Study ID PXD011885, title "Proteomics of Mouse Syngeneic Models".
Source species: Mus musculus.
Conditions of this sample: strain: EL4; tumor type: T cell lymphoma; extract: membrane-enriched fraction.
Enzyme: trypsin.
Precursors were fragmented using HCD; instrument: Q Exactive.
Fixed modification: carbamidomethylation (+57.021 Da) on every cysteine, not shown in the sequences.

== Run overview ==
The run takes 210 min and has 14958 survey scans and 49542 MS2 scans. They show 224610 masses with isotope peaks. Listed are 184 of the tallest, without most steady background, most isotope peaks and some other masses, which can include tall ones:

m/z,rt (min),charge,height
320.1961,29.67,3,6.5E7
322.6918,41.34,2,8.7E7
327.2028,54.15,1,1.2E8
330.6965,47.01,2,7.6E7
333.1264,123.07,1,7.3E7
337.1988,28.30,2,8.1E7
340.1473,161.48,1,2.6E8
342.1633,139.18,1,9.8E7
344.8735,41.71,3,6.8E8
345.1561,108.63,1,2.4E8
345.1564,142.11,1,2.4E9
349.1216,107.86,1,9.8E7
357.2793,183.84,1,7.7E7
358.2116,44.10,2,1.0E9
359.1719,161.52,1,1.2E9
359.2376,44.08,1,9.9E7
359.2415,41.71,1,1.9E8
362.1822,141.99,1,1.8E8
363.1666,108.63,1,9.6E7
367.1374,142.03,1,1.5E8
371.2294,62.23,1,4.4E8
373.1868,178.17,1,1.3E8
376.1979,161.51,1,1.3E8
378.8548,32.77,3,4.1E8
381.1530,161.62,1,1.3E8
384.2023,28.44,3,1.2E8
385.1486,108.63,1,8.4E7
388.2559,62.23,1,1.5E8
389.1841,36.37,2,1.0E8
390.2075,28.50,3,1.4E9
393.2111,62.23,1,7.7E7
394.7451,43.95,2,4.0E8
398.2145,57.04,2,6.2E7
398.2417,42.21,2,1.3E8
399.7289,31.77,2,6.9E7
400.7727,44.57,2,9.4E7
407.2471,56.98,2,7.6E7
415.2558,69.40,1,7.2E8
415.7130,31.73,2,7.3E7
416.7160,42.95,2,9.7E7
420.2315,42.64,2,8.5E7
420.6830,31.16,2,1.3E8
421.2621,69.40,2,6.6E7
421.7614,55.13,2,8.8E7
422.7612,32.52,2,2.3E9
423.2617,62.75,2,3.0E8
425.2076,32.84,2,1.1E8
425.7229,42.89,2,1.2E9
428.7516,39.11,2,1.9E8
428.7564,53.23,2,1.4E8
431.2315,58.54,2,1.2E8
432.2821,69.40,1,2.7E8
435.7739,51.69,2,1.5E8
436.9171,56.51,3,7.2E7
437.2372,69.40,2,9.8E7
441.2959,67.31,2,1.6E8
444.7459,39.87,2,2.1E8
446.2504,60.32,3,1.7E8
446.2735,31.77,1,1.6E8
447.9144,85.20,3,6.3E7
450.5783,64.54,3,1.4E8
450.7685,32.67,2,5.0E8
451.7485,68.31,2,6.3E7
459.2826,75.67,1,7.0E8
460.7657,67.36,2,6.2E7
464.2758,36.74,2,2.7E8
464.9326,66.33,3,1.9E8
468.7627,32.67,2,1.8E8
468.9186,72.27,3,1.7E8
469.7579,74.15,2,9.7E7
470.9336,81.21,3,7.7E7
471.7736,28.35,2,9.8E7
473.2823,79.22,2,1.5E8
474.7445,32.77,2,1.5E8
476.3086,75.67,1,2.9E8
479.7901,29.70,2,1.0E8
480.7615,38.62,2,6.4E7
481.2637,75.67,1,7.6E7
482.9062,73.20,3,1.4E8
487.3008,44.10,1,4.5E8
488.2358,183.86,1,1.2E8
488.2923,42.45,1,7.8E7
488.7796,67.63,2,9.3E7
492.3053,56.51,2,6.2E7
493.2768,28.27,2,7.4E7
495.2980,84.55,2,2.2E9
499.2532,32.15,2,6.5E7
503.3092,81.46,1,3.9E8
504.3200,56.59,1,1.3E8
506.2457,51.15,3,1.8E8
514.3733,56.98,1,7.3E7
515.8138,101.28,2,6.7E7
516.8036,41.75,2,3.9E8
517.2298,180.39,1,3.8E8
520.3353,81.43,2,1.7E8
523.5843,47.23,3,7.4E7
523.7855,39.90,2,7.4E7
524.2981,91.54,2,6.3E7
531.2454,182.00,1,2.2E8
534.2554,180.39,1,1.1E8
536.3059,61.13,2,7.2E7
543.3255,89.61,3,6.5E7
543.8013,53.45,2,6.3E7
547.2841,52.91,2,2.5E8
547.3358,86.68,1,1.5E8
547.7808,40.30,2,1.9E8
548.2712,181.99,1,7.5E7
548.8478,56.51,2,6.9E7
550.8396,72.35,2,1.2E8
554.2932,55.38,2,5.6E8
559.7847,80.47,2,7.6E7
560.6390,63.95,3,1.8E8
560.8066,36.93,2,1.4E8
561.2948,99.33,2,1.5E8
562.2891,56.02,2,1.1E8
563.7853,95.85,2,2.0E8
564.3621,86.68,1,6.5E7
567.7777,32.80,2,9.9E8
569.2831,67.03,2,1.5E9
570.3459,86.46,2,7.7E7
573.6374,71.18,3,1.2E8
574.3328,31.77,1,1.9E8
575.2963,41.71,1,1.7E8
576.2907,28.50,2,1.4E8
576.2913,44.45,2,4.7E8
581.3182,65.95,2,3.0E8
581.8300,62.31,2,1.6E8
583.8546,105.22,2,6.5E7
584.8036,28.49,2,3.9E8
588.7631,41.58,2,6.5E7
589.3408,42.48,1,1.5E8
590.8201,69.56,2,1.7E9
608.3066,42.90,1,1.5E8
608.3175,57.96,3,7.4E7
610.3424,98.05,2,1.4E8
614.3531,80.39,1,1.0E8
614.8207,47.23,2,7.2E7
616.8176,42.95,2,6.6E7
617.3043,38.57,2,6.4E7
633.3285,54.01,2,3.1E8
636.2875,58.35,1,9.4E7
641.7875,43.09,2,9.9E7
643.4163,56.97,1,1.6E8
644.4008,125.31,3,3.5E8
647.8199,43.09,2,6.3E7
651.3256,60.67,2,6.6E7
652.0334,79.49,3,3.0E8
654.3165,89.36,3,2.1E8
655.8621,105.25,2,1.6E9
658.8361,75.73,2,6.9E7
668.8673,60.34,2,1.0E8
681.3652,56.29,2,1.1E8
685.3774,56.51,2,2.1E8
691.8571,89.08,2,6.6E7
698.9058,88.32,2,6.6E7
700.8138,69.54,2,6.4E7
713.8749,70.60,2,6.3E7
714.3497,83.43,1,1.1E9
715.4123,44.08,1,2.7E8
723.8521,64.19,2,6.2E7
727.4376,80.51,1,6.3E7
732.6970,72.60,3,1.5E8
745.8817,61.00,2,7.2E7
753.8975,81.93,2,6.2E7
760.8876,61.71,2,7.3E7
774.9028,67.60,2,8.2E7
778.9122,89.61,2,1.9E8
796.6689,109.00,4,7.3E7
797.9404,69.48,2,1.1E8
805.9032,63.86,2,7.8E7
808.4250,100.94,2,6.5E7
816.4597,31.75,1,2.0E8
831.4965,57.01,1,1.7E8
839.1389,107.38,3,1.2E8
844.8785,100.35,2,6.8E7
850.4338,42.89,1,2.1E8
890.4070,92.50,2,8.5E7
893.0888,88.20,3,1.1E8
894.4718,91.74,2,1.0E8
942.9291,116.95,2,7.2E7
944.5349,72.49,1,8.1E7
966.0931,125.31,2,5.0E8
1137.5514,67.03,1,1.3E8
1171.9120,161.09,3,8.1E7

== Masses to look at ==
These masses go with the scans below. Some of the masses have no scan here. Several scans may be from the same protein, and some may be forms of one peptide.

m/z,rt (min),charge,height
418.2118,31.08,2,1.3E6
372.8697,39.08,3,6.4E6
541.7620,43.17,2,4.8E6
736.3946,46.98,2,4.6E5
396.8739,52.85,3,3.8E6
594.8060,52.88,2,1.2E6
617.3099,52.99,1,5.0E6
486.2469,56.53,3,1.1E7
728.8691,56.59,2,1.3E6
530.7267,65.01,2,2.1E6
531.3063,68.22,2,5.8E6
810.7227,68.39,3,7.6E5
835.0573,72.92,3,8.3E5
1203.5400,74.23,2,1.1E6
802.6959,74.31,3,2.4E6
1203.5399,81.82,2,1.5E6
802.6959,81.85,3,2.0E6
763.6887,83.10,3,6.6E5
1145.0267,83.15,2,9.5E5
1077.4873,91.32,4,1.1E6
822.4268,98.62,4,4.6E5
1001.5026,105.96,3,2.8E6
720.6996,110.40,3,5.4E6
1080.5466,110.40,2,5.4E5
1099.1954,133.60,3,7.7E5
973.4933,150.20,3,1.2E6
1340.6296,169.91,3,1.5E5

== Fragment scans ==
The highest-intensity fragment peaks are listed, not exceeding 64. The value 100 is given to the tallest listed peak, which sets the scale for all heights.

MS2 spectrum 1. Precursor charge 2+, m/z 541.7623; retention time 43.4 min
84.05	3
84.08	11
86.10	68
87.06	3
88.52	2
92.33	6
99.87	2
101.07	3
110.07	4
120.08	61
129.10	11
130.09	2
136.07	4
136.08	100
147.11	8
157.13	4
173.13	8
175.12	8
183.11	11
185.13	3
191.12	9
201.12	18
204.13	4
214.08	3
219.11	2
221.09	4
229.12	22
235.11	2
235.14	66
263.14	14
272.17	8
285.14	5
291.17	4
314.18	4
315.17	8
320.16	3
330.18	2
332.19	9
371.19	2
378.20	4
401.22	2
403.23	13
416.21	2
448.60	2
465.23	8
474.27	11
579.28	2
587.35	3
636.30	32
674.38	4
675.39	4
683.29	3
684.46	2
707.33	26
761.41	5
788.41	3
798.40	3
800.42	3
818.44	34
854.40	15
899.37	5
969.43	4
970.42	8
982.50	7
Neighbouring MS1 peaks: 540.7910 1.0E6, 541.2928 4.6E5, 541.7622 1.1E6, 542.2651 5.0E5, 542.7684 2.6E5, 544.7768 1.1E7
Ions assigned: Imm-L/I = 86.10 | Imm-F = 120.08 | y7 = 636.30 | y8 = 707.33 | b2 = 229.12 | a2 = 201.12 | y9 = 854.40 | y1-H2O = 129.10 | Imm-K-NH3 = 84.08 | y1 = 147.11 | y5 = 465.23 | y4 = 378.20 | y10 = 969.43 | y3 = 291.17 | Imm-N = 87.06 | y6 = 579.28 | y1-NH3 = 130.09
Candidate peptides:
#1 LDFAGNSSGSK 99%
From: Proliferation marker protein Ki-67 (Mki67, E9PVX6)

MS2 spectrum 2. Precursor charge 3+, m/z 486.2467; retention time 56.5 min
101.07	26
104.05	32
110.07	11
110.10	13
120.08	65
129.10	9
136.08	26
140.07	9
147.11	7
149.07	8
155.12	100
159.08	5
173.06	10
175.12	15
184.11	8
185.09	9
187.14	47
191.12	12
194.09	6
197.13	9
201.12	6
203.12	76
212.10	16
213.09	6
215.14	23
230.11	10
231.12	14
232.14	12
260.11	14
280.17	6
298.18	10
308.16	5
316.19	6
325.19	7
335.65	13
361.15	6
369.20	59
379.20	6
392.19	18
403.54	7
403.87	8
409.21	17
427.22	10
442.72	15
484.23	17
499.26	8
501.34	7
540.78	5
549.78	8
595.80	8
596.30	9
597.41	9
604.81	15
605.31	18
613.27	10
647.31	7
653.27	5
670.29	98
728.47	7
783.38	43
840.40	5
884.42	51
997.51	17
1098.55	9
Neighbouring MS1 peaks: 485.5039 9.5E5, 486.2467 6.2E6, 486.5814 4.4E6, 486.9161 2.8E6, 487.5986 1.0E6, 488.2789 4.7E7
Ions assigned: y6 = 670.29 | a2 = 203.12 | y3 = 369.20 | y8 = 884.42 | internal TL-CO = 187.14 | y7 = 783.38 | Imm-M = 104.05 | Imm-Q = 101.07 | internal TL = 215.14 | y7++ = 392.19 | y11-H2O++ isotope = 605.31 | y9 = 997.51 | y4 = 484.23 | internal QT-H2O = 212.10 | y11-H2O++ = 604.81 | y8++ = 442.72 | y1 = 175.12 | b2 = 231.12 | internal MQ = 260.11 | y6++ = 335.65 | y2 = 232.14 | Imm-H = 110.07 | y5 = 613.27 | internal QT = 230.11 | internal TLT-H2O = 298.18 | y10 = 1098.55 | internal TL-H2O = 197.13 | y9++ = 499.26 | y10++ = 549.78 | internal MQT = 361.15 | internal TLT = 316.19 | y10-H2O++ = 540.78
Candidate peptides:
#1 VMQTLTLGEDHGR 99%
From: Proliferation marker protein Ki-67 (Mki67, E9PVX6)

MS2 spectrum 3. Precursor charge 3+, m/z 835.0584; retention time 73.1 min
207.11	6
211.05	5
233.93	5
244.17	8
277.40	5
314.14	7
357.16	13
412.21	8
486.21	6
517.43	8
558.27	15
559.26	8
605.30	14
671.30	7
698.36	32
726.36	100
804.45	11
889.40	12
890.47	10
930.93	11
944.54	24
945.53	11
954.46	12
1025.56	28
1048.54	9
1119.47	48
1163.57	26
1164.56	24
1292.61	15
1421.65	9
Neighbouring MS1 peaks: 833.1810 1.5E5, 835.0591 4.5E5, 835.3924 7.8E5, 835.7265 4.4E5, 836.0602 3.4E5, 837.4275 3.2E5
Ions assigned: b8 = 726.36 | a8 = 698.36 | y11 = 1163.57 | b6 = 558.27 | y12 = 1292.61 | y5 = 605.30 | internal PMQ = 357.16 | y16++ = 889.40 | b10 = 954.46 | y8 = 890.47 | y10 = 1048.54 | y13 = 1421.65 | y2 = 244.17 | b9++ = 412.21 | internal PMQE = 486.21
Candidate peptides:
#1 GRDAGTPAPMQEEN(+0.98)GTTAIMETPK 90%
From: Proliferation marker protein Ki-67 (Mki67, E9PVX6)

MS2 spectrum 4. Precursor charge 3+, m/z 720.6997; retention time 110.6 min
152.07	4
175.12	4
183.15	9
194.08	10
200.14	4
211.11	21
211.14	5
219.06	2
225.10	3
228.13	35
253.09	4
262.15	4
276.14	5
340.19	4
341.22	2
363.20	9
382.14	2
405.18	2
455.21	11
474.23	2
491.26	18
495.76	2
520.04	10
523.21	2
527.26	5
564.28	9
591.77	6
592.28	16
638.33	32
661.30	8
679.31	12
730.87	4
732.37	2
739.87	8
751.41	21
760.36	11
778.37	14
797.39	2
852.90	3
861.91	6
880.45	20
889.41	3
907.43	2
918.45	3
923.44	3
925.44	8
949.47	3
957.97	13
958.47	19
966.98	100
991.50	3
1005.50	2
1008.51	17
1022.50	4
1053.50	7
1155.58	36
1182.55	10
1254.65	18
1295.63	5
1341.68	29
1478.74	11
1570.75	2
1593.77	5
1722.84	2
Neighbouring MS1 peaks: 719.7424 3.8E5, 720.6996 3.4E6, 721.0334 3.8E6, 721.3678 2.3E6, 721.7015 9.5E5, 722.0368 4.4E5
Ions assigned: y16++ = 966.98 | y9 = 1155.58 | b2 = 228.13 | y5 = 638.33 | y11 = 1341.68 | y6 = 751.41 | b2-NH3 = 211.11 | y7 = 880.45 | y16-NH3++ = 958.47 | y10 = 1254.65 | y4 = 491.26 | y8 = 1008.51 | internal PLEDH = 592.28 | y16-H2O++ = 957.97 | internal PLEDHS = 679.31 | y12 = 1478.74 | internal PLED = 455.21 | internal PL-CO = 183.15 | y3 = 363.20 | y12++ = 739.87 | y14++ = 861.91 | internal PL = 211.14 | y13 = 1593.77 | internal FQ = 276.14 | y2 = 262.15 | y17-NH3++ = 1022.50 | y1 = 175.12 | a2 = 200.14 | internal PLE = 340.19 | internal DH = 253.09 | y12-H2O++ = 730.87 | y14-H2O++ = 852.90 | y15++ = 918.45 | internal HS = 225.10 | b8-NH3 = 889.41 | internal FQE = 405.18 | y13++ = 797.39 | b9 = 1005.50 | internal EDH = 382.14 | y4-NH3 = 474.23 | y8-H2O++ = 495.76
Candidate peptides:
#1 VQPLEDHSVFQELFQTSR 99%
From: Proliferation marker protein Ki-67 (Mki67, E9PVX6)

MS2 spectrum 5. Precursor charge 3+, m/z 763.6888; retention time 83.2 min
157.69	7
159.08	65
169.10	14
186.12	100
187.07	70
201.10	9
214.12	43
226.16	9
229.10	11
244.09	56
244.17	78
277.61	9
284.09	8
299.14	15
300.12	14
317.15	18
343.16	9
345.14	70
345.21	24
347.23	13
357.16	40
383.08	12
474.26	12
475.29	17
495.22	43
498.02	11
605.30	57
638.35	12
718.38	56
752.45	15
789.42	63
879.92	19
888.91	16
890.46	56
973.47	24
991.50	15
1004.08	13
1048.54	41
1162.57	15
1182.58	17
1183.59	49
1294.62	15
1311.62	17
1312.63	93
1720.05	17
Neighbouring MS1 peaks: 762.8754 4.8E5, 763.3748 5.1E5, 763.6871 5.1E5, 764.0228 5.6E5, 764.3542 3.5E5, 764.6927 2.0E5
Relative to scan 3, the neutral mass is about 214.11 Da lighter. Recurring here: scan 3's y2, y5, y8 and y10.
Ions assigned: y2 = 244.17 | b4 = 345.14 | b2 = 187.07 | a2 = 159.08 | y7 = 789.42 | y5 = 605.30 | y8 = 890.46 | b3 = 244.09 | y6 = 718.38 | b6-H2O = 495.22 | y10 = 1048.54 | internal PMQ = 357.16 | y3 = 345.21 | y16-H2O++ = 879.92 | a4 = 317.15 | y16++ = 888.91 | y9 = 991.50 | y11 = 1162.57 | internal PA = 169.10 | y4 = 474.26 | internal PM = 229.10 | internal PM-CO = 201.10 | y2-H2O = 226.16
Candidate peptides:
#1 DAGTPAPMQEENGTTAIMETPK 99%
From: Proliferation marker protein Ki-67 (Mki67, E9PVX6)

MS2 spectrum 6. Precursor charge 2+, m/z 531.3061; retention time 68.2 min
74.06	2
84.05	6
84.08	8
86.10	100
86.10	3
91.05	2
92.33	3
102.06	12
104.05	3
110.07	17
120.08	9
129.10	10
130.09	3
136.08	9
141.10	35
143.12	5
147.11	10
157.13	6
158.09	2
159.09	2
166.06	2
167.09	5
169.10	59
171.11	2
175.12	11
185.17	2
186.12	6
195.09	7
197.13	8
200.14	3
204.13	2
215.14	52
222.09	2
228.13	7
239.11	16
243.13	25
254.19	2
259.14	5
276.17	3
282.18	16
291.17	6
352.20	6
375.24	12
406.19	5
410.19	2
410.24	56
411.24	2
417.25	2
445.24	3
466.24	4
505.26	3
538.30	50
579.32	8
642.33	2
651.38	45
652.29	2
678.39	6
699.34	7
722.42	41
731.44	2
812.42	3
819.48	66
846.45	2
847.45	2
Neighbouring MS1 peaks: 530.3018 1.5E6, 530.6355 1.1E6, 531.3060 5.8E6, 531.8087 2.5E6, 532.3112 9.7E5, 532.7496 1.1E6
Ions assigned: Imm-L/I = 86.10 | y7 = 819.48 | internal PA = 169.10 | y7++ = 410.24 | a2 = 215.14 | y4 = 538.30 | y5 = 651.38 | y6 = 722.42 | internal PA-CO = 141.10 | b2 = 243.13 | internal PAI = 282.18 | y3 = 375.24 | Imm-E = 102.06 | y1 = 175.12 | Imm-Y = 136.08 | Imm-E-H2O = 84.05 | y2-NH3 = 259.14 | y2 = 276.17 | internal PAIY = 445.24 | Imm-T = 74.06 | y1-NH3 = 158.09
Candidate peptides:
#1 LEPAIYVTR 99%
From: Proliferation marker protein Ki-67 (Mki67, E9PVX6)

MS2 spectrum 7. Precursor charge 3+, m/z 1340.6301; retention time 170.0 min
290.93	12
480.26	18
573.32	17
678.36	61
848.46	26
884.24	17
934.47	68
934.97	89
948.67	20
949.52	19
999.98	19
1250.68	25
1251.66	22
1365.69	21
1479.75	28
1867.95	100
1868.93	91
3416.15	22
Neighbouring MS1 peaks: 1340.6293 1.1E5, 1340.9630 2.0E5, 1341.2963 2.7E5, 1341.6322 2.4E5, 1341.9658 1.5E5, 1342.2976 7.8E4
Ions assigned: y18 = 1867.95 | y18++ isotope = 934.97 | y18++ = 934.47 | y6 = 678.36 | y14 = 1479.75 | y8 = 848.46 | y12 = 1250.68 | y13 = 1365.69 | y9 = 949.52 | y19++ = 999.98 | y5-H2O = 573.32
Candidate peptides:
#1 DNTPCLEDLNGFQELFQMPGYANDSLTTGISTMLAR 60%
#2 none of these 40%
From: Proliferation marker protein Ki-67 (Mki67, E9PVX6), if the peptide is right

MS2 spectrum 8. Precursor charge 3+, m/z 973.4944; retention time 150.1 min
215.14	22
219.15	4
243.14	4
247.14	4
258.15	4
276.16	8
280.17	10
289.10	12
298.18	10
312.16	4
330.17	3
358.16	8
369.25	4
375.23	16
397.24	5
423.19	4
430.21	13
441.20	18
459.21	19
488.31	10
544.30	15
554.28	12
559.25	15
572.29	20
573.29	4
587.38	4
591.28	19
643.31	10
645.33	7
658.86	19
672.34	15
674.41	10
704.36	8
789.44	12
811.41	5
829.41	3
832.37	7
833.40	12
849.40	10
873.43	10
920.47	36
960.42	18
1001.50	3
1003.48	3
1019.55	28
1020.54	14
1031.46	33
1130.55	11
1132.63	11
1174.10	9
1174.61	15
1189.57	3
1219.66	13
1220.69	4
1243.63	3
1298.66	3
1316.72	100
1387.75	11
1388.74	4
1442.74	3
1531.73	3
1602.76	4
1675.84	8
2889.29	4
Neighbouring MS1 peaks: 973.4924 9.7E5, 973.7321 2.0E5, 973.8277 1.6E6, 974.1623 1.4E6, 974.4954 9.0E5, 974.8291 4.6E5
Ions assigned: y12 = 1316.72 | y8 = 920.47 | y9 = 1019.55 | b2 = 215.14 | b5 = 572.29 | b4 = 459.21 | y12++ = 658.86 | b4-H2O = 441.20 | y3 = 375.23 | internal PGFQEL = 672.34 | a5 = 544.30 | internal PGFQE = 559.25 | y21++ isotope = 1174.61 | y11 = 1219.66 | internal PGFQ = 430.21 | y7 = 789.44 | b5-H2O = 554.28 | internal CQ = 289.10 | y13 = 1387.75 | b10 = 1130.55 | y10 = 1132.63 | y4 = 488.31 | internal PSL = 298.18 | y6 = 674.41 | b8 = 873.43 | internal PSLVMD = 643.31 | internal PSL-H2O = 280.17 | y21++ = 1174.10 | internal LED = 358.16 | y15 = 1675.84 | y2 = 276.16 | internal PSLV = 397.24 | b14 = 1602.76 | internal LE = 243.14 | y5 = 587.38 | y2-H2O = 258.15 | y15-H2O++ = 829.41 | b13 = 1531.73 | b9 = 1001.50 | b11 = 1243.63
Candidate peptides:
#1 TLEDLPGFQELCQAPSLVMDSVIVEK 95%
From: Proliferation marker protein Ki-67 (Mki67, E9PVX6)

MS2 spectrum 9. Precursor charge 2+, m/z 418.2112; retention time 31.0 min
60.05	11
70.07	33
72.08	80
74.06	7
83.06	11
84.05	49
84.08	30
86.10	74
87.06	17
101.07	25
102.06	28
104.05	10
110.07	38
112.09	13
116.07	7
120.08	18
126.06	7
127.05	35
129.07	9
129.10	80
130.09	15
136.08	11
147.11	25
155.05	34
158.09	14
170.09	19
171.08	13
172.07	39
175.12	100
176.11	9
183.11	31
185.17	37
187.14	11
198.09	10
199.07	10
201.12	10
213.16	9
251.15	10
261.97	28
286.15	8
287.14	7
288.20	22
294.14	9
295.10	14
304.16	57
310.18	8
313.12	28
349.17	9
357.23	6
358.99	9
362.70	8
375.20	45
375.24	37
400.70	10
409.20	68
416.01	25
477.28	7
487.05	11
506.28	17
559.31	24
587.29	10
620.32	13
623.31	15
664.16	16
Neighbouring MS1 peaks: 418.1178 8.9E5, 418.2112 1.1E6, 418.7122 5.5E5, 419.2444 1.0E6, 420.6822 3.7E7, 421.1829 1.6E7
Ions assigned: y1 = 175.12 | Imm-L/I = 86.10 | prec-H2O++ = 409.20 | Imm-Q-NH3 = 84.05 | y3 = 375.24 | b3-NH3 = 313.12 | a1 = 101.07 | y2 = 288.20 | Imm-N = 87.06 | y4 = 506.28 | y1-NH3 = 158.09 | Imm-R-NH3 = 112.09 | y5 = 620.32 | Imm-S = 60.05 | b2-NH3 = 199.07 | b2-H2O = 198.09 | Imm-M = 104.05 | y3-H2O = 357.23
Candidate peptides:
#1 QSNMSLR 99%
From: Proliferation marker protein Ki-67 (Mki67, E9PVX6)

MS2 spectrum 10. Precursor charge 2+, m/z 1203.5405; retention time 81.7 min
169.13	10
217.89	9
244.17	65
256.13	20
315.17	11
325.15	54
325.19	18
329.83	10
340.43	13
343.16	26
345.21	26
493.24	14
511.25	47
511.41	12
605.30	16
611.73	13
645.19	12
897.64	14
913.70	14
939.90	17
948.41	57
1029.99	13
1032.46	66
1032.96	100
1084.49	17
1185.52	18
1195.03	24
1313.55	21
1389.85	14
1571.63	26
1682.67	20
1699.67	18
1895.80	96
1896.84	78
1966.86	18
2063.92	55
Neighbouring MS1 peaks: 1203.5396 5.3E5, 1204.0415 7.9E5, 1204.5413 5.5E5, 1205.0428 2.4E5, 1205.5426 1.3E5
Ions assigned: y18++ isotope = 1032.96 | y16 = 1895.80 | y18++ = 1032.46 | y2 = 244.17 | y16++ = 948.41 | y18 = 2063.92 | b4-H2O = 325.15 | b6 = 511.25 | b4 = 343.16 | y3 = 345.21 | y13 = 1571.63 | prec-NH3++ = 1195.03 | y11 = 1313.55 | y14-NH3 = 1682.67 | internal PGT = 256.13 | y14 = 1699.67 | y17 = 1966.86 | internal PVQ = 325.19 | y16-NH3++ = 939.90 | y9 = 1084.49 | y5 = 605.30 | b6-H2O = 493.24 | a4 = 315.17
Candidate peptides:
#1 SPGTPAPVQEENDCTAFMETPK 90%
From: Proliferation marker protein Ki-67 (Mki67, E9PVX6)

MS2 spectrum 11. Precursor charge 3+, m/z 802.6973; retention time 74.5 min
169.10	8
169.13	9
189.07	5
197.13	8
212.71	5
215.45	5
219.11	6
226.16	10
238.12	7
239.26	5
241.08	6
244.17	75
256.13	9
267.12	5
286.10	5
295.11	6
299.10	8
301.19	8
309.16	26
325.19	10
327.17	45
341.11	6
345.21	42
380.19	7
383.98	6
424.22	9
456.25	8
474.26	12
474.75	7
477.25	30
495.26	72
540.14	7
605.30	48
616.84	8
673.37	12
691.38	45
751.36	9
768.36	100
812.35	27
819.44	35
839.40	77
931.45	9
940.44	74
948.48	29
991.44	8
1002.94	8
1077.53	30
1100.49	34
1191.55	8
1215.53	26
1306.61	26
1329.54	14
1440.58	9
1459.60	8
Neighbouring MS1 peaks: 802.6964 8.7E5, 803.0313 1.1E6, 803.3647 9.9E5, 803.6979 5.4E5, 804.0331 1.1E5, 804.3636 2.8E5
Ions assigned: y6 = 768.36 | y7 = 839.40 | y2 = 244.17 | y8 = 940.44 | b6 = 495.26 | y5 = 605.30 | b8 = 691.38 | b4 = 327.17 | y3 = 345.21 | b9 = 819.44 | y9 = 1100.49 | b11 = 1077.53 | b6-H2O = 477.25 | b10 = 948.48 | b4-H2O = 309.16 | b13 = 1306.61 | y11 = 1329.54 | b8-H2O = 673.37 | y4 = 474.26 | y2-H2O = 226.16 | internal PVQ = 325.19 | b10-NH3 = 931.45 | y12-H2O = 1440.58 | b5 = 424.22 | internal PV-CO = 169.13 | internal PGT = 256.13 | y4-H2O = 456.25 | b2 = 169.10 | internal PV = 197.13 | b12 = 1191.55 | internal PGT-H2O = 238.12 | internal YM = 295.11 | internal YM-CO = 267.12
Candidate peptides:
#1 APGTPAPVQEENDCTAYMETPK 90%
#2 PAGTPAPVQEENDCTAYMETPK 5%
From: Proliferation marker protein Ki-67 (Mki67, E9PVX6)

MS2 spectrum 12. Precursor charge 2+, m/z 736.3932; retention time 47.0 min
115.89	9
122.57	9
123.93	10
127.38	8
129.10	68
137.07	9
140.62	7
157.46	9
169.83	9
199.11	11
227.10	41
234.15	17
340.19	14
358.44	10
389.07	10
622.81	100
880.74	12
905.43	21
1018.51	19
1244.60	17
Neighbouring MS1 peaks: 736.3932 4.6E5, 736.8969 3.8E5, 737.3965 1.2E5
Ions assigned: y12++ = 622.81 | y1-H2O = 129.10 | internal PE = 227.10 | y9 = 905.43 | y10 = 1018.51 | y2 = 234.15 | y12 = 1244.60 | internal PEI = 340.19 | internal PE-CO = 199.11
Candidate peptides:
#1 KVPEIGNN(+0.98)GTQVSK 70%
#2 KVPEIGN(+0.98)NGTQVSK 15%
#3 none of these 15%
From: Proliferation marker protein Ki-67 (Mki67, E9PVX6)

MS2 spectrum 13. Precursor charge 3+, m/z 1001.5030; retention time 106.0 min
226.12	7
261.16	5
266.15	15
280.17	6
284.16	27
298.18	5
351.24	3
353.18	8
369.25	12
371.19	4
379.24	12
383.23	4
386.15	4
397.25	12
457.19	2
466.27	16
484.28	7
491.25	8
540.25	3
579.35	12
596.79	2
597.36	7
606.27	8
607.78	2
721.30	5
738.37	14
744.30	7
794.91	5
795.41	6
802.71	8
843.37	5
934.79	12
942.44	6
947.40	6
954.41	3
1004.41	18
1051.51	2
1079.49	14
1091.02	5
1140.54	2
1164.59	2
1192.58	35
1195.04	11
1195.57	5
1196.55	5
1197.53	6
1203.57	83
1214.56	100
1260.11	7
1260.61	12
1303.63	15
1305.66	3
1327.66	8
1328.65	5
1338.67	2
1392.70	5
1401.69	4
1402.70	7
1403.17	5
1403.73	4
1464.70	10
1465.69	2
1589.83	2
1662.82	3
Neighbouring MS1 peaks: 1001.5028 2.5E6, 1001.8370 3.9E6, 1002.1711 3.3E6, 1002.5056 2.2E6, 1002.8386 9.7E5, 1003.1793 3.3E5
Ions assigned: y11 = 1214.56 | y22++ = 1203.57 | internal SPV = 284.16 | y9 = 1004.41 | b5-H2O = 466.27 | internal SPV-H2O = 266.15 | y24++ = 1303.63 | b4 = 397.25 | y26+++ = 934.79 | y23++ isotope = 1260.61 | b4-H2O = 379.24 | b6-H2O = 579.35 | a4 = 369.25 | y22-NH3++ = 1195.04 | y13 = 1464.70 | y5 = 606.27 | y4 = 491.25 | b6 = 597.36 | b5 = 484.28 | internal PQ = 226.12 | y23++ = 1260.11 | y8 = 947.40 | b3-H2O = 280.17 | y11-NH3 = 1197.53 | y11-H2O = 1196.55 | b3 = 298.18 | y2 = 261.16 | y20++ = 1091.02 | y6 = 721.30 | internal PQC = 386.15 | y26++ = 1401.69 | internal SPVS = 371.19 | y15 = 1662.82 | y11++ = 607.78 | internal PQCA = 457.19
Candidate peptides:
#1 ISPVSLPQCATGEVVHIPIGPEDDTENK 99%
From: Proliferation marker protein Ki-67 (Mki67, E9PVX6)

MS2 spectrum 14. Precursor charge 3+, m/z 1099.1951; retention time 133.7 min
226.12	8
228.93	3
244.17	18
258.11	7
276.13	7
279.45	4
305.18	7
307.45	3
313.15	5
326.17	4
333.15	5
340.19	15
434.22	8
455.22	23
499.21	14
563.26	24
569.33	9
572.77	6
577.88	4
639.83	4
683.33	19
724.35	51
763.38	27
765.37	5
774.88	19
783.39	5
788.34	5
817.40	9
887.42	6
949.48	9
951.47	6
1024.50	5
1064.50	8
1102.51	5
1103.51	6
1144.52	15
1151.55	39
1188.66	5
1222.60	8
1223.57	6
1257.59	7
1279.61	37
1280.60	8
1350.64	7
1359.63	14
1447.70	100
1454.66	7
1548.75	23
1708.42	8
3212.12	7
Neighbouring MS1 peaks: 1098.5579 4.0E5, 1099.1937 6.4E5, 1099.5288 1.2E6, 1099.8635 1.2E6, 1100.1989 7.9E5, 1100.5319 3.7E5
Ions assigned: y15 = 1447.70 | y15++ = 724.35 | y11 = 1151.55 | y13 = 1279.61 | y7 = 763.38 | y5 = 563.26 | internal PLED = 455.22 | y16 = 1548.75 | y16++ = 774.88 | internal PLEDLD = 683.33 | internal PLE = 340.19 | internal PAGASD = 499.21 | y9 = 949.48 | y10 = 1064.50 | y4 = 434.22 | internal QP = 226.12 | y12 = 1222.60 | internal FQ = 276.13 | internal QE = 258.11 | y14 = 1350.64 | y3 = 305.18 | b10 isotope = 1103.51 | b7-H2O = 765.37 | b10 = 1102.51 | b3 = 313.15 | b7 = 783.39 | y20-H2O++ = 1024.50
Candidate peptides:
#1 SQPLEDLDGFQELFQTPAGASDSVTVEESAK 99%
From: Proliferation marker protein Ki-67 (Mki67, E9PVX6)

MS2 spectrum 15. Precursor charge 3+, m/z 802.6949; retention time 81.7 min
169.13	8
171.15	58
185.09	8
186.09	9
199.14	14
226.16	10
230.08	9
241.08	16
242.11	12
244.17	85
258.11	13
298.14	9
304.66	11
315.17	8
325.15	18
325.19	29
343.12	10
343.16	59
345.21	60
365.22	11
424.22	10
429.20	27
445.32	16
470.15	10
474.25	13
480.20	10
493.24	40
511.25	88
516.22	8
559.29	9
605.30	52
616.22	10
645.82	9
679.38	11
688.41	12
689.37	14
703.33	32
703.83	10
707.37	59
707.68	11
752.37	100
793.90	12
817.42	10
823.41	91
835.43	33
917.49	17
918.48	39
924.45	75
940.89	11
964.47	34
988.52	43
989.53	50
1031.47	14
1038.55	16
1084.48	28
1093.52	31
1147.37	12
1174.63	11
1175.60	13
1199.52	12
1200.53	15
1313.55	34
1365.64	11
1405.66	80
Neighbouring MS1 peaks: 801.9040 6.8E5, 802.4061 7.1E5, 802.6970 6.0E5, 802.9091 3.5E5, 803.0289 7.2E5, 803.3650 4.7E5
Same neutral mass as scan 10, in a different charge state and at about the same time. The peaks in common include scan 10's b4, b6, y2, y3, y5, y9 and y11.
Ions assigned: y6 = 752.37 | y7 = 823.41 | b6 = 511.25 | y2 = 244.17 | y8 = 924.45 | y3 = 345.21 | b4 = 343.16 | b8 = 707.37 | y5 = 605.30 | b6-H2O = 493.24 | y11 = 1313.55 | b10 = 964.47 | b9 = 835.43 | b11 = 1093.52 | internal PVQ = 325.19 | y9 = 1084.48 | b4-H2O = 325.15 | y10 isotope = 1200.53 | y4 = 474.25 | internal QE = 258.11 | b3 = 242.11 | y10 = 1199.52 | internal PAPV = 365.22 | a8 = 679.38 | internal PGTPA = 424.22 | y2-H2O = 226.16 | b9-H2O = 817.42 | internal ND = 230.08 | b2 = 185.09 | a4 = 315.17
Candidate peptides:
#1 SPGTPAPVQEENDCTAFMETPK 99%
From: Proliferation marker protein Ki-67 (Mki67, E9PVX6)

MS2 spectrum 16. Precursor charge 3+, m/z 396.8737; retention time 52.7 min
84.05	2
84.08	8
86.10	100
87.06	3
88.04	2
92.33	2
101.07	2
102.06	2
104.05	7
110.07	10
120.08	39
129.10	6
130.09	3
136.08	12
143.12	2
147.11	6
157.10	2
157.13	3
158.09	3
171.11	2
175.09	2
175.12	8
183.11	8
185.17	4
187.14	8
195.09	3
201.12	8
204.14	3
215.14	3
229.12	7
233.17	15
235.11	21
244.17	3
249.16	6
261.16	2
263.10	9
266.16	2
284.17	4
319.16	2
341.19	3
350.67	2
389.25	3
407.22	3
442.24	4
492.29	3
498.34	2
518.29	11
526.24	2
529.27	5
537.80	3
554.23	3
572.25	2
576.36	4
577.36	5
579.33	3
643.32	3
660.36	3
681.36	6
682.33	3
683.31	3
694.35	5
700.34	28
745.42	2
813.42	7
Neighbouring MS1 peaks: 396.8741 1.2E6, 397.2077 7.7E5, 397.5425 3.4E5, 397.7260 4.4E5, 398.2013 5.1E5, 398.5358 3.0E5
Ions assigned: Imm-L/I = 86.10 | Imm-F = 120.08 | y7 = 700.34 | internal DF-CO = 235.11 | internal FI-CO = 233.17 | Imm-H = 110.07 | internal DF = 263.10 | a2 = 201.12 | Imm-K-NH3 = 84.08 | b2 = 229.12 | y8 = 813.42 | y1-H2O = 129.10 | y1 = 147.11 | y5 = 529.27 | y2 = 284.17 | y4 = 442.24 | internal GH = 195.09 | y3 = 341.19 | y7-NH3 = 683.31 | y1-NH3 = 130.09 | y7-H2O = 682.33 | y8++ = 407.22 | y6 = 643.32 | Imm-N = 87.06 | internal FI = 261.16 | y2-H2O = 266.16 | Imm-D = 88.04 | internal IG-CO = 143.12 | internal IG = 171.11 | y7++ = 350.67
Candidate peptides:
#1 LDFIGNSTGHK 99%
From: Proliferation marker protein Ki-67 (Mki67, E9PVX6)

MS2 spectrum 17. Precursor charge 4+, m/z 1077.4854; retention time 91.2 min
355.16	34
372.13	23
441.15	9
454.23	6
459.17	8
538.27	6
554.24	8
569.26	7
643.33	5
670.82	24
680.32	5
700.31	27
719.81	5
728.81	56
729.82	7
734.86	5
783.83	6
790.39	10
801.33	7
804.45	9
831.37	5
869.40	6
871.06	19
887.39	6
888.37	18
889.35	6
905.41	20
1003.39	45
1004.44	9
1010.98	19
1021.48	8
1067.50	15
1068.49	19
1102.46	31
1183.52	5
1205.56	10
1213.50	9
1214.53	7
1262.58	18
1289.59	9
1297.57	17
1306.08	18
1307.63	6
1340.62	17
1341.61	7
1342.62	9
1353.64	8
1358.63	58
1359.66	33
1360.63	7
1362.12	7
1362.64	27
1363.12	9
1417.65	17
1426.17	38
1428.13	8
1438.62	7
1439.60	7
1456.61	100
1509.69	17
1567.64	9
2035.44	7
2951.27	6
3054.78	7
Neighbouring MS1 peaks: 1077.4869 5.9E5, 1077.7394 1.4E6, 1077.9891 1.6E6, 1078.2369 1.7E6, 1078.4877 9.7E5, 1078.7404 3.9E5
Ions assigned: y12 = 1456.61 | y12-H3PO4 = 1358.63 | y12++ = 728.81 | y8 = 1003.39 | b27++ = 1426.17 | internal QPE = 355.16 | y9 = 1102.46 | internal PCNSLQ = 700.31 | internal PCN = 372.13 | y8-H3PO4 = 905.41 | b20++ = 1010.98 | y7 = 888.37 | b27-NH3++ = 1417.65 | b15 = 1509.69 | b21-H2O++ = 1067.50 | y7-H3PO4 = 790.39 | y10-NH3 = 1213.50 | b8 = 804.45 | y13-NH3 = 1567.64 | internal PCNS = 459.17 | b26-NH3++ = 1353.64 | internal PEQVD = 569.26 | y12-NH3 = 1439.60 | y12-H2O = 1438.62 | y6 = 801.33 | b26++ = 1362.12 | b13 = 1307.63 | internal PEQV = 454.23 | y13-H2O++ = 783.83 | y12-H2O++ = 719.81
Candidate peptides:
#1 GPIQTLGHTDESASDKGPTQMPCNSLQPEQVDSFQSS(+79.97)PR 60%
#2 GPIQTLGHTDESASDKGPTQMPCNSLQPEQVDSFQS(+79.97)SPR 25%
From: Proliferation marker protein Ki-67 (Mki67, E9PVX6)

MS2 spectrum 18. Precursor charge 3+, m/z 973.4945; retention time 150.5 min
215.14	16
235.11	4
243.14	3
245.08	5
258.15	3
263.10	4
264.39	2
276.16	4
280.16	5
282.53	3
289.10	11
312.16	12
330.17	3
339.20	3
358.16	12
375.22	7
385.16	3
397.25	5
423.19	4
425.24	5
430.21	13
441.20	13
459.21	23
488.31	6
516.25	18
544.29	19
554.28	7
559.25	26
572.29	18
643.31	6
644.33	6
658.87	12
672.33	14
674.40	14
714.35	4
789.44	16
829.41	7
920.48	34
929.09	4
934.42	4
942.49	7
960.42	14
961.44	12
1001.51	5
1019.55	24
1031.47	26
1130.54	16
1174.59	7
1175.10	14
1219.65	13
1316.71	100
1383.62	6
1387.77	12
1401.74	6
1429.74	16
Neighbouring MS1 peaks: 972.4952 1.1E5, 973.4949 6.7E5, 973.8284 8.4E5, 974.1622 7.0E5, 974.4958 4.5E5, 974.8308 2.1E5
Same precursor as scan 8 and at about the same time. Shared peaks include that scan's y6, y7, y8, y9, y11, y12, y12++ and y13.
Ions assigned: y12 = 1316.71 | y8 = 920.48 | internal PGFQE = 559.25 | y9 = 1019.55 | b4 = 459.21 | b5 = 572.29 | b2 = 215.14 | b10 = 1130.54 | y7 = 789.44 | internal PGFQEL = 672.33 | y6 = 674.40 | internal PGFQ = 430.21 | y11 = 1219.65 | b4-H2O = 441.20 | y12++ = 658.87 | y13 = 1387.77 | internal LED = 358.16 | internal CQ = 289.10 | y15-H2O++ = 829.41 | y3 = 375.22 | b5-H2O = 554.28 | internal PSLVMD = 643.31 | y4 = 488.31 | internal PSLV = 397.25 | internal ED = 245.08 | b9 = 1001.51 | y2 = 276.16 | y2-H2O = 258.15 | internal LE = 243.14
Candidate peptides:
#1 TLEDLPGFQELCQAPSLVMDSVIVEK 98%
From: Proliferation marker protein Ki-67 (Mki67, E9PVX6)

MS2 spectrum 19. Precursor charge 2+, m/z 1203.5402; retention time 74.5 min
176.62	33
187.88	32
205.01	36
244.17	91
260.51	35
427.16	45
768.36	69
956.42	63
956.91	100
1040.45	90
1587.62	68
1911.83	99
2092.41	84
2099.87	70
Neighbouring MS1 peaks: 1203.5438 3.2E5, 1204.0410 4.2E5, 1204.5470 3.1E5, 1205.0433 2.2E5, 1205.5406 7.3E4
Ions assigned: y16++ isotope = 956.91 | y16 = 1911.83 | y2 = 244.17 | y18++ = 1040.45 | y6 = 768.36 | y13 = 1587.62 | y16++ = 956.42
Candidate peptides:
#1 APGTPAPVQEENDCTAYMETPK 60%
#2 none of these 40%
From: Proliferation marker protein Ki-67 (Mki67, E9PVX6), if the peptide is right

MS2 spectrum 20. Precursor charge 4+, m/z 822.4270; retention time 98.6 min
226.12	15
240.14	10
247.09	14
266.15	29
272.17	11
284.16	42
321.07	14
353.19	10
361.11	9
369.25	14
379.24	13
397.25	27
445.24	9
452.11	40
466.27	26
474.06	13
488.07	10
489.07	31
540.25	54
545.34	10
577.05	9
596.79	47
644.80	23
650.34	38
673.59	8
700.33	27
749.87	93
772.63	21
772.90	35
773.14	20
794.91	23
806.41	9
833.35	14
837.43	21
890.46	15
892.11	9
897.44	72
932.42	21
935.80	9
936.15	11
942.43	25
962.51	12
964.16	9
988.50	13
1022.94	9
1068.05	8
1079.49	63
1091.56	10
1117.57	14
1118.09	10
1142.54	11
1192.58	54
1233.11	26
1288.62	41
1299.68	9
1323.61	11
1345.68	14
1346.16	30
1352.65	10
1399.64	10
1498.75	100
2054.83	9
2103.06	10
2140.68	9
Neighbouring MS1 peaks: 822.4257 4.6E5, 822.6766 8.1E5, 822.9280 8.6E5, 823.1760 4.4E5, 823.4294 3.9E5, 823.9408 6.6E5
Against scan 13, this peptide measures about 284.19 Da heavier. Shared peaks include that scan's b4. Moved by the same mass, divided by the ion's charge: that scan's y2 to 545.34 (y5 here), y5 to 890.46 (y8 here), y9 to 1288.62 (y12 here), y11 to 1498.75 (y14 here), y11++ to 749.87 (y14++ here).
Ions assigned: y14 = 1498.75 | y14++ = 749.87 | y25+++ = 897.44 | internal SPV = 284.16 | y12 = 1288.62 | internal SPV-H2O = 266.15 | b4 = 397.25 | b5-H2O = 466.27 | y23++ = 1233.11 | y12++ = 644.80 | y8 = 890.46 | y25++ = 1345.68 | y21++ = 1117.57 | a4 = 369.25 | b4-H2O = 379.24 | b13-NH3 = 1323.61 | y5 = 545.34 | y15++ = 806.41 | y27+++ = 964.16 | b21-H2O++ = 1068.05
Candidate peptides:
#1 ISPVSLPQCATGEVVHIPIGPEDDTENKGVK 90%
From: Proliferation marker protein Ki-67 (Mki67, E9PVX6)

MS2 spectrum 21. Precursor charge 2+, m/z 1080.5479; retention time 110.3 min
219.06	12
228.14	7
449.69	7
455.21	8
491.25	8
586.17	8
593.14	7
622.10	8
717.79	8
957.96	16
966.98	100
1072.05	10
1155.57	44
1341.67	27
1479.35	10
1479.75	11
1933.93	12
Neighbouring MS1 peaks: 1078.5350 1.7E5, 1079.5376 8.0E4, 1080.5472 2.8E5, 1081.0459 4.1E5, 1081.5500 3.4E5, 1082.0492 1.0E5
The same neutral mass as scan 4, in a different charge state and at about the same time. The peaks in common include that scan's b2, y4, y9, y11 and y16++.
Ions assigned: y16++ = 966.98 | y9 = 1155.57 | y11 = 1341.67 | y16-H2O++ = 957.96 | internal PLED = 455.21 | y4 = 491.25 | b2 = 228.14
Candidate peptides:
#1 VQPLEDHSVFQELFQTSR 60%
#2 none of these 40%
From: Proliferation marker protein Ki-67 (Mki67, E9PVX6), if the peptide is right

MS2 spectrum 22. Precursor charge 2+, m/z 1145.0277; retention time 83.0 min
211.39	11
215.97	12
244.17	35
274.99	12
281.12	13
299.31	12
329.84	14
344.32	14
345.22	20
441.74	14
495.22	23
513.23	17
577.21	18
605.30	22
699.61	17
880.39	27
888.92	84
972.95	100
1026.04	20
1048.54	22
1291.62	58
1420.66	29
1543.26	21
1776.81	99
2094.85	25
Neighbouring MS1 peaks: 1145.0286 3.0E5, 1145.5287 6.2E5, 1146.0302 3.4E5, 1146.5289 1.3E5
The same neutral mass as scan 5, in a different charge state and at about the same time. Recurring here: that scan's y2, y3, y5, y10 and y16++.
Ions assigned: y18++ = 972.95 | y16 = 1776.81 | y16++ = 888.92 | y12 = 1291.62 | y2 = 244.17 | y13 = 1420.66 | y16-NH3++ = 880.39 | b6-H2O = 495.22 | y10 = 1048.54 | y5 = 605.30 | y3 = 345.22 | b6 = 513.23
Candidate peptides:
#1 DAGTPAPMQEENGTTAIMETPK 90%
From: Proliferation marker protein Ki-67 (Mki67, E9PVX6)

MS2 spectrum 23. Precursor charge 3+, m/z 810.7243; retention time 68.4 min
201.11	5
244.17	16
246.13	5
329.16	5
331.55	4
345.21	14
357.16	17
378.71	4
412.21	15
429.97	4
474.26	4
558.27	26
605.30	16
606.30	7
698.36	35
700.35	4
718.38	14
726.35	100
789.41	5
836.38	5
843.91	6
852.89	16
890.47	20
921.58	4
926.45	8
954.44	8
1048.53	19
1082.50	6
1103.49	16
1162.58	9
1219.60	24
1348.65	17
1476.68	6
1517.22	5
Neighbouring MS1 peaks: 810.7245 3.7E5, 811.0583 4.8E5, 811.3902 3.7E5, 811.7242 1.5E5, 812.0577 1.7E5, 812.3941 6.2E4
Ions assigned: b8 = 726.35 | a8 = 698.36 | b6 = 558.27 | y12 = 1219.60 | y8 = 890.47 | y10 = 1048.53 | y13 = 1348.65 | internal PMQ = 357.16 | y5 = 605.30 | y2 = 244.17 | y16++ = 852.89 | b9++ = 412.21 | y3 = 345.21 | y6 = 718.38 | y11 = 1162.58 | a10 = 926.45 | b10 = 954.44 | y16-H2O++ = 843.91 | b11 = 1082.50 | y14 = 1476.68 | y7 = 789.41 | b3 = 329.16 | y4 = 474.26
Candidate peptides:
#1 GRDAGTPAPMQEGNGTTAIMETPK 99%
From: Proliferation marker protein Ki-67 (Mki67, E9PVX6)

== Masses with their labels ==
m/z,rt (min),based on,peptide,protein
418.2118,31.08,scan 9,QSNMSLR,Mki67
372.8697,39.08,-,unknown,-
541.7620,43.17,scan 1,LDFAGNSSGSK,Mki67
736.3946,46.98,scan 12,KVPEIGNN(+0.98)GTQVSK (site uncertain),Mki67
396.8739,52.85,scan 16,LDFIGNSTGHK,Mki67
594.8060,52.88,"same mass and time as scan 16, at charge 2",LDFIGNSTGHK,Mki67
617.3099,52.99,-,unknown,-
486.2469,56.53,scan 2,VMQTLTLGEDHGR,Mki67
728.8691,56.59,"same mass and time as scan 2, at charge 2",VMQTLTLGEDHGR,Mki67
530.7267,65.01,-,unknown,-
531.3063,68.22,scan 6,LEPAIYVTR,Mki67
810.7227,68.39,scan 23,GRDAGTPAPMQEGNGTTAIMETPK,Mki67
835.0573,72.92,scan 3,GRDAGTPAPMQEEN(+0.98)GTTAIMETPK,Mki67
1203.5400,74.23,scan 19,APGTPAPVQEENDCTAYMETPK (uncertain),"Mki67, if the peptide is right"
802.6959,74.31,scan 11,APGTPAPVQEENDCTAYMETPK,Mki67
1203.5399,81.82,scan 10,SPGTPAPVQEENDCTAFMETPK,Mki67
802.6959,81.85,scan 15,SPGTPAPVQEENDCTAFMETPK,Mki67
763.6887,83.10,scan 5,DAGTPAPMQEENGTTAIMETPK,Mki67
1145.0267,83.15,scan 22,DAGTPAPMQEENGTTAIMETPK,Mki67
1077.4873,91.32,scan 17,GPIQTLGHTDESASDKGPTQMPCNSLQPEQVDSFQSS(+79.97)PR (site uncertain),Mki67
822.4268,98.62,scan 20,ISPVSLPQCATGEVVHIPIGPEDDTENKGVK,Mki67
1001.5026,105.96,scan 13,ISPVSLPQCATGEVVHIPIGPEDDTENK,Mki67
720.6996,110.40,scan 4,VQPLEDHSVFQELFQTSR,Mki67
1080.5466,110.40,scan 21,VQPLEDHSVFQELFQTSR (uncertain),"Mki67, if the peptide is right"
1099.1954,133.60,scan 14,SQPLEDLDGFQELFQTPAGASDSVTVEESAK,Mki67
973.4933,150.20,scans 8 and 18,TLEDLPGFQELCQAPSLVMDSVIVEK,Mki67
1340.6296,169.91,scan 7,DNTPCLEDLNGFQELFQMPGYANDSLTTGISTMLAR (uncertain),"Mki67, if the peptide is right"

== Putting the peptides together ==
- Scans 1, 2, 3, 4, 5, 6, 8, 9, 10, 11, 12, 13, 14, 15, 16, 17, 18, 20, 22 and 23: 17 peptides of Proliferation marker protein Ki-67 (Mki67, E9PVX6). These scans cover residues 1180-1190, 1200-1230, 1274-1297, 1397-1418, 1669-1686, 1733-1763, 1840-1846, 1863-1886, 1889-1899, 2103-2124, 2345-2357, 2370-2378, 2512-2537, 2744-2782 and 2815-2828 of its 3177 residues. Scans 7, 19 and 21 may belong here too.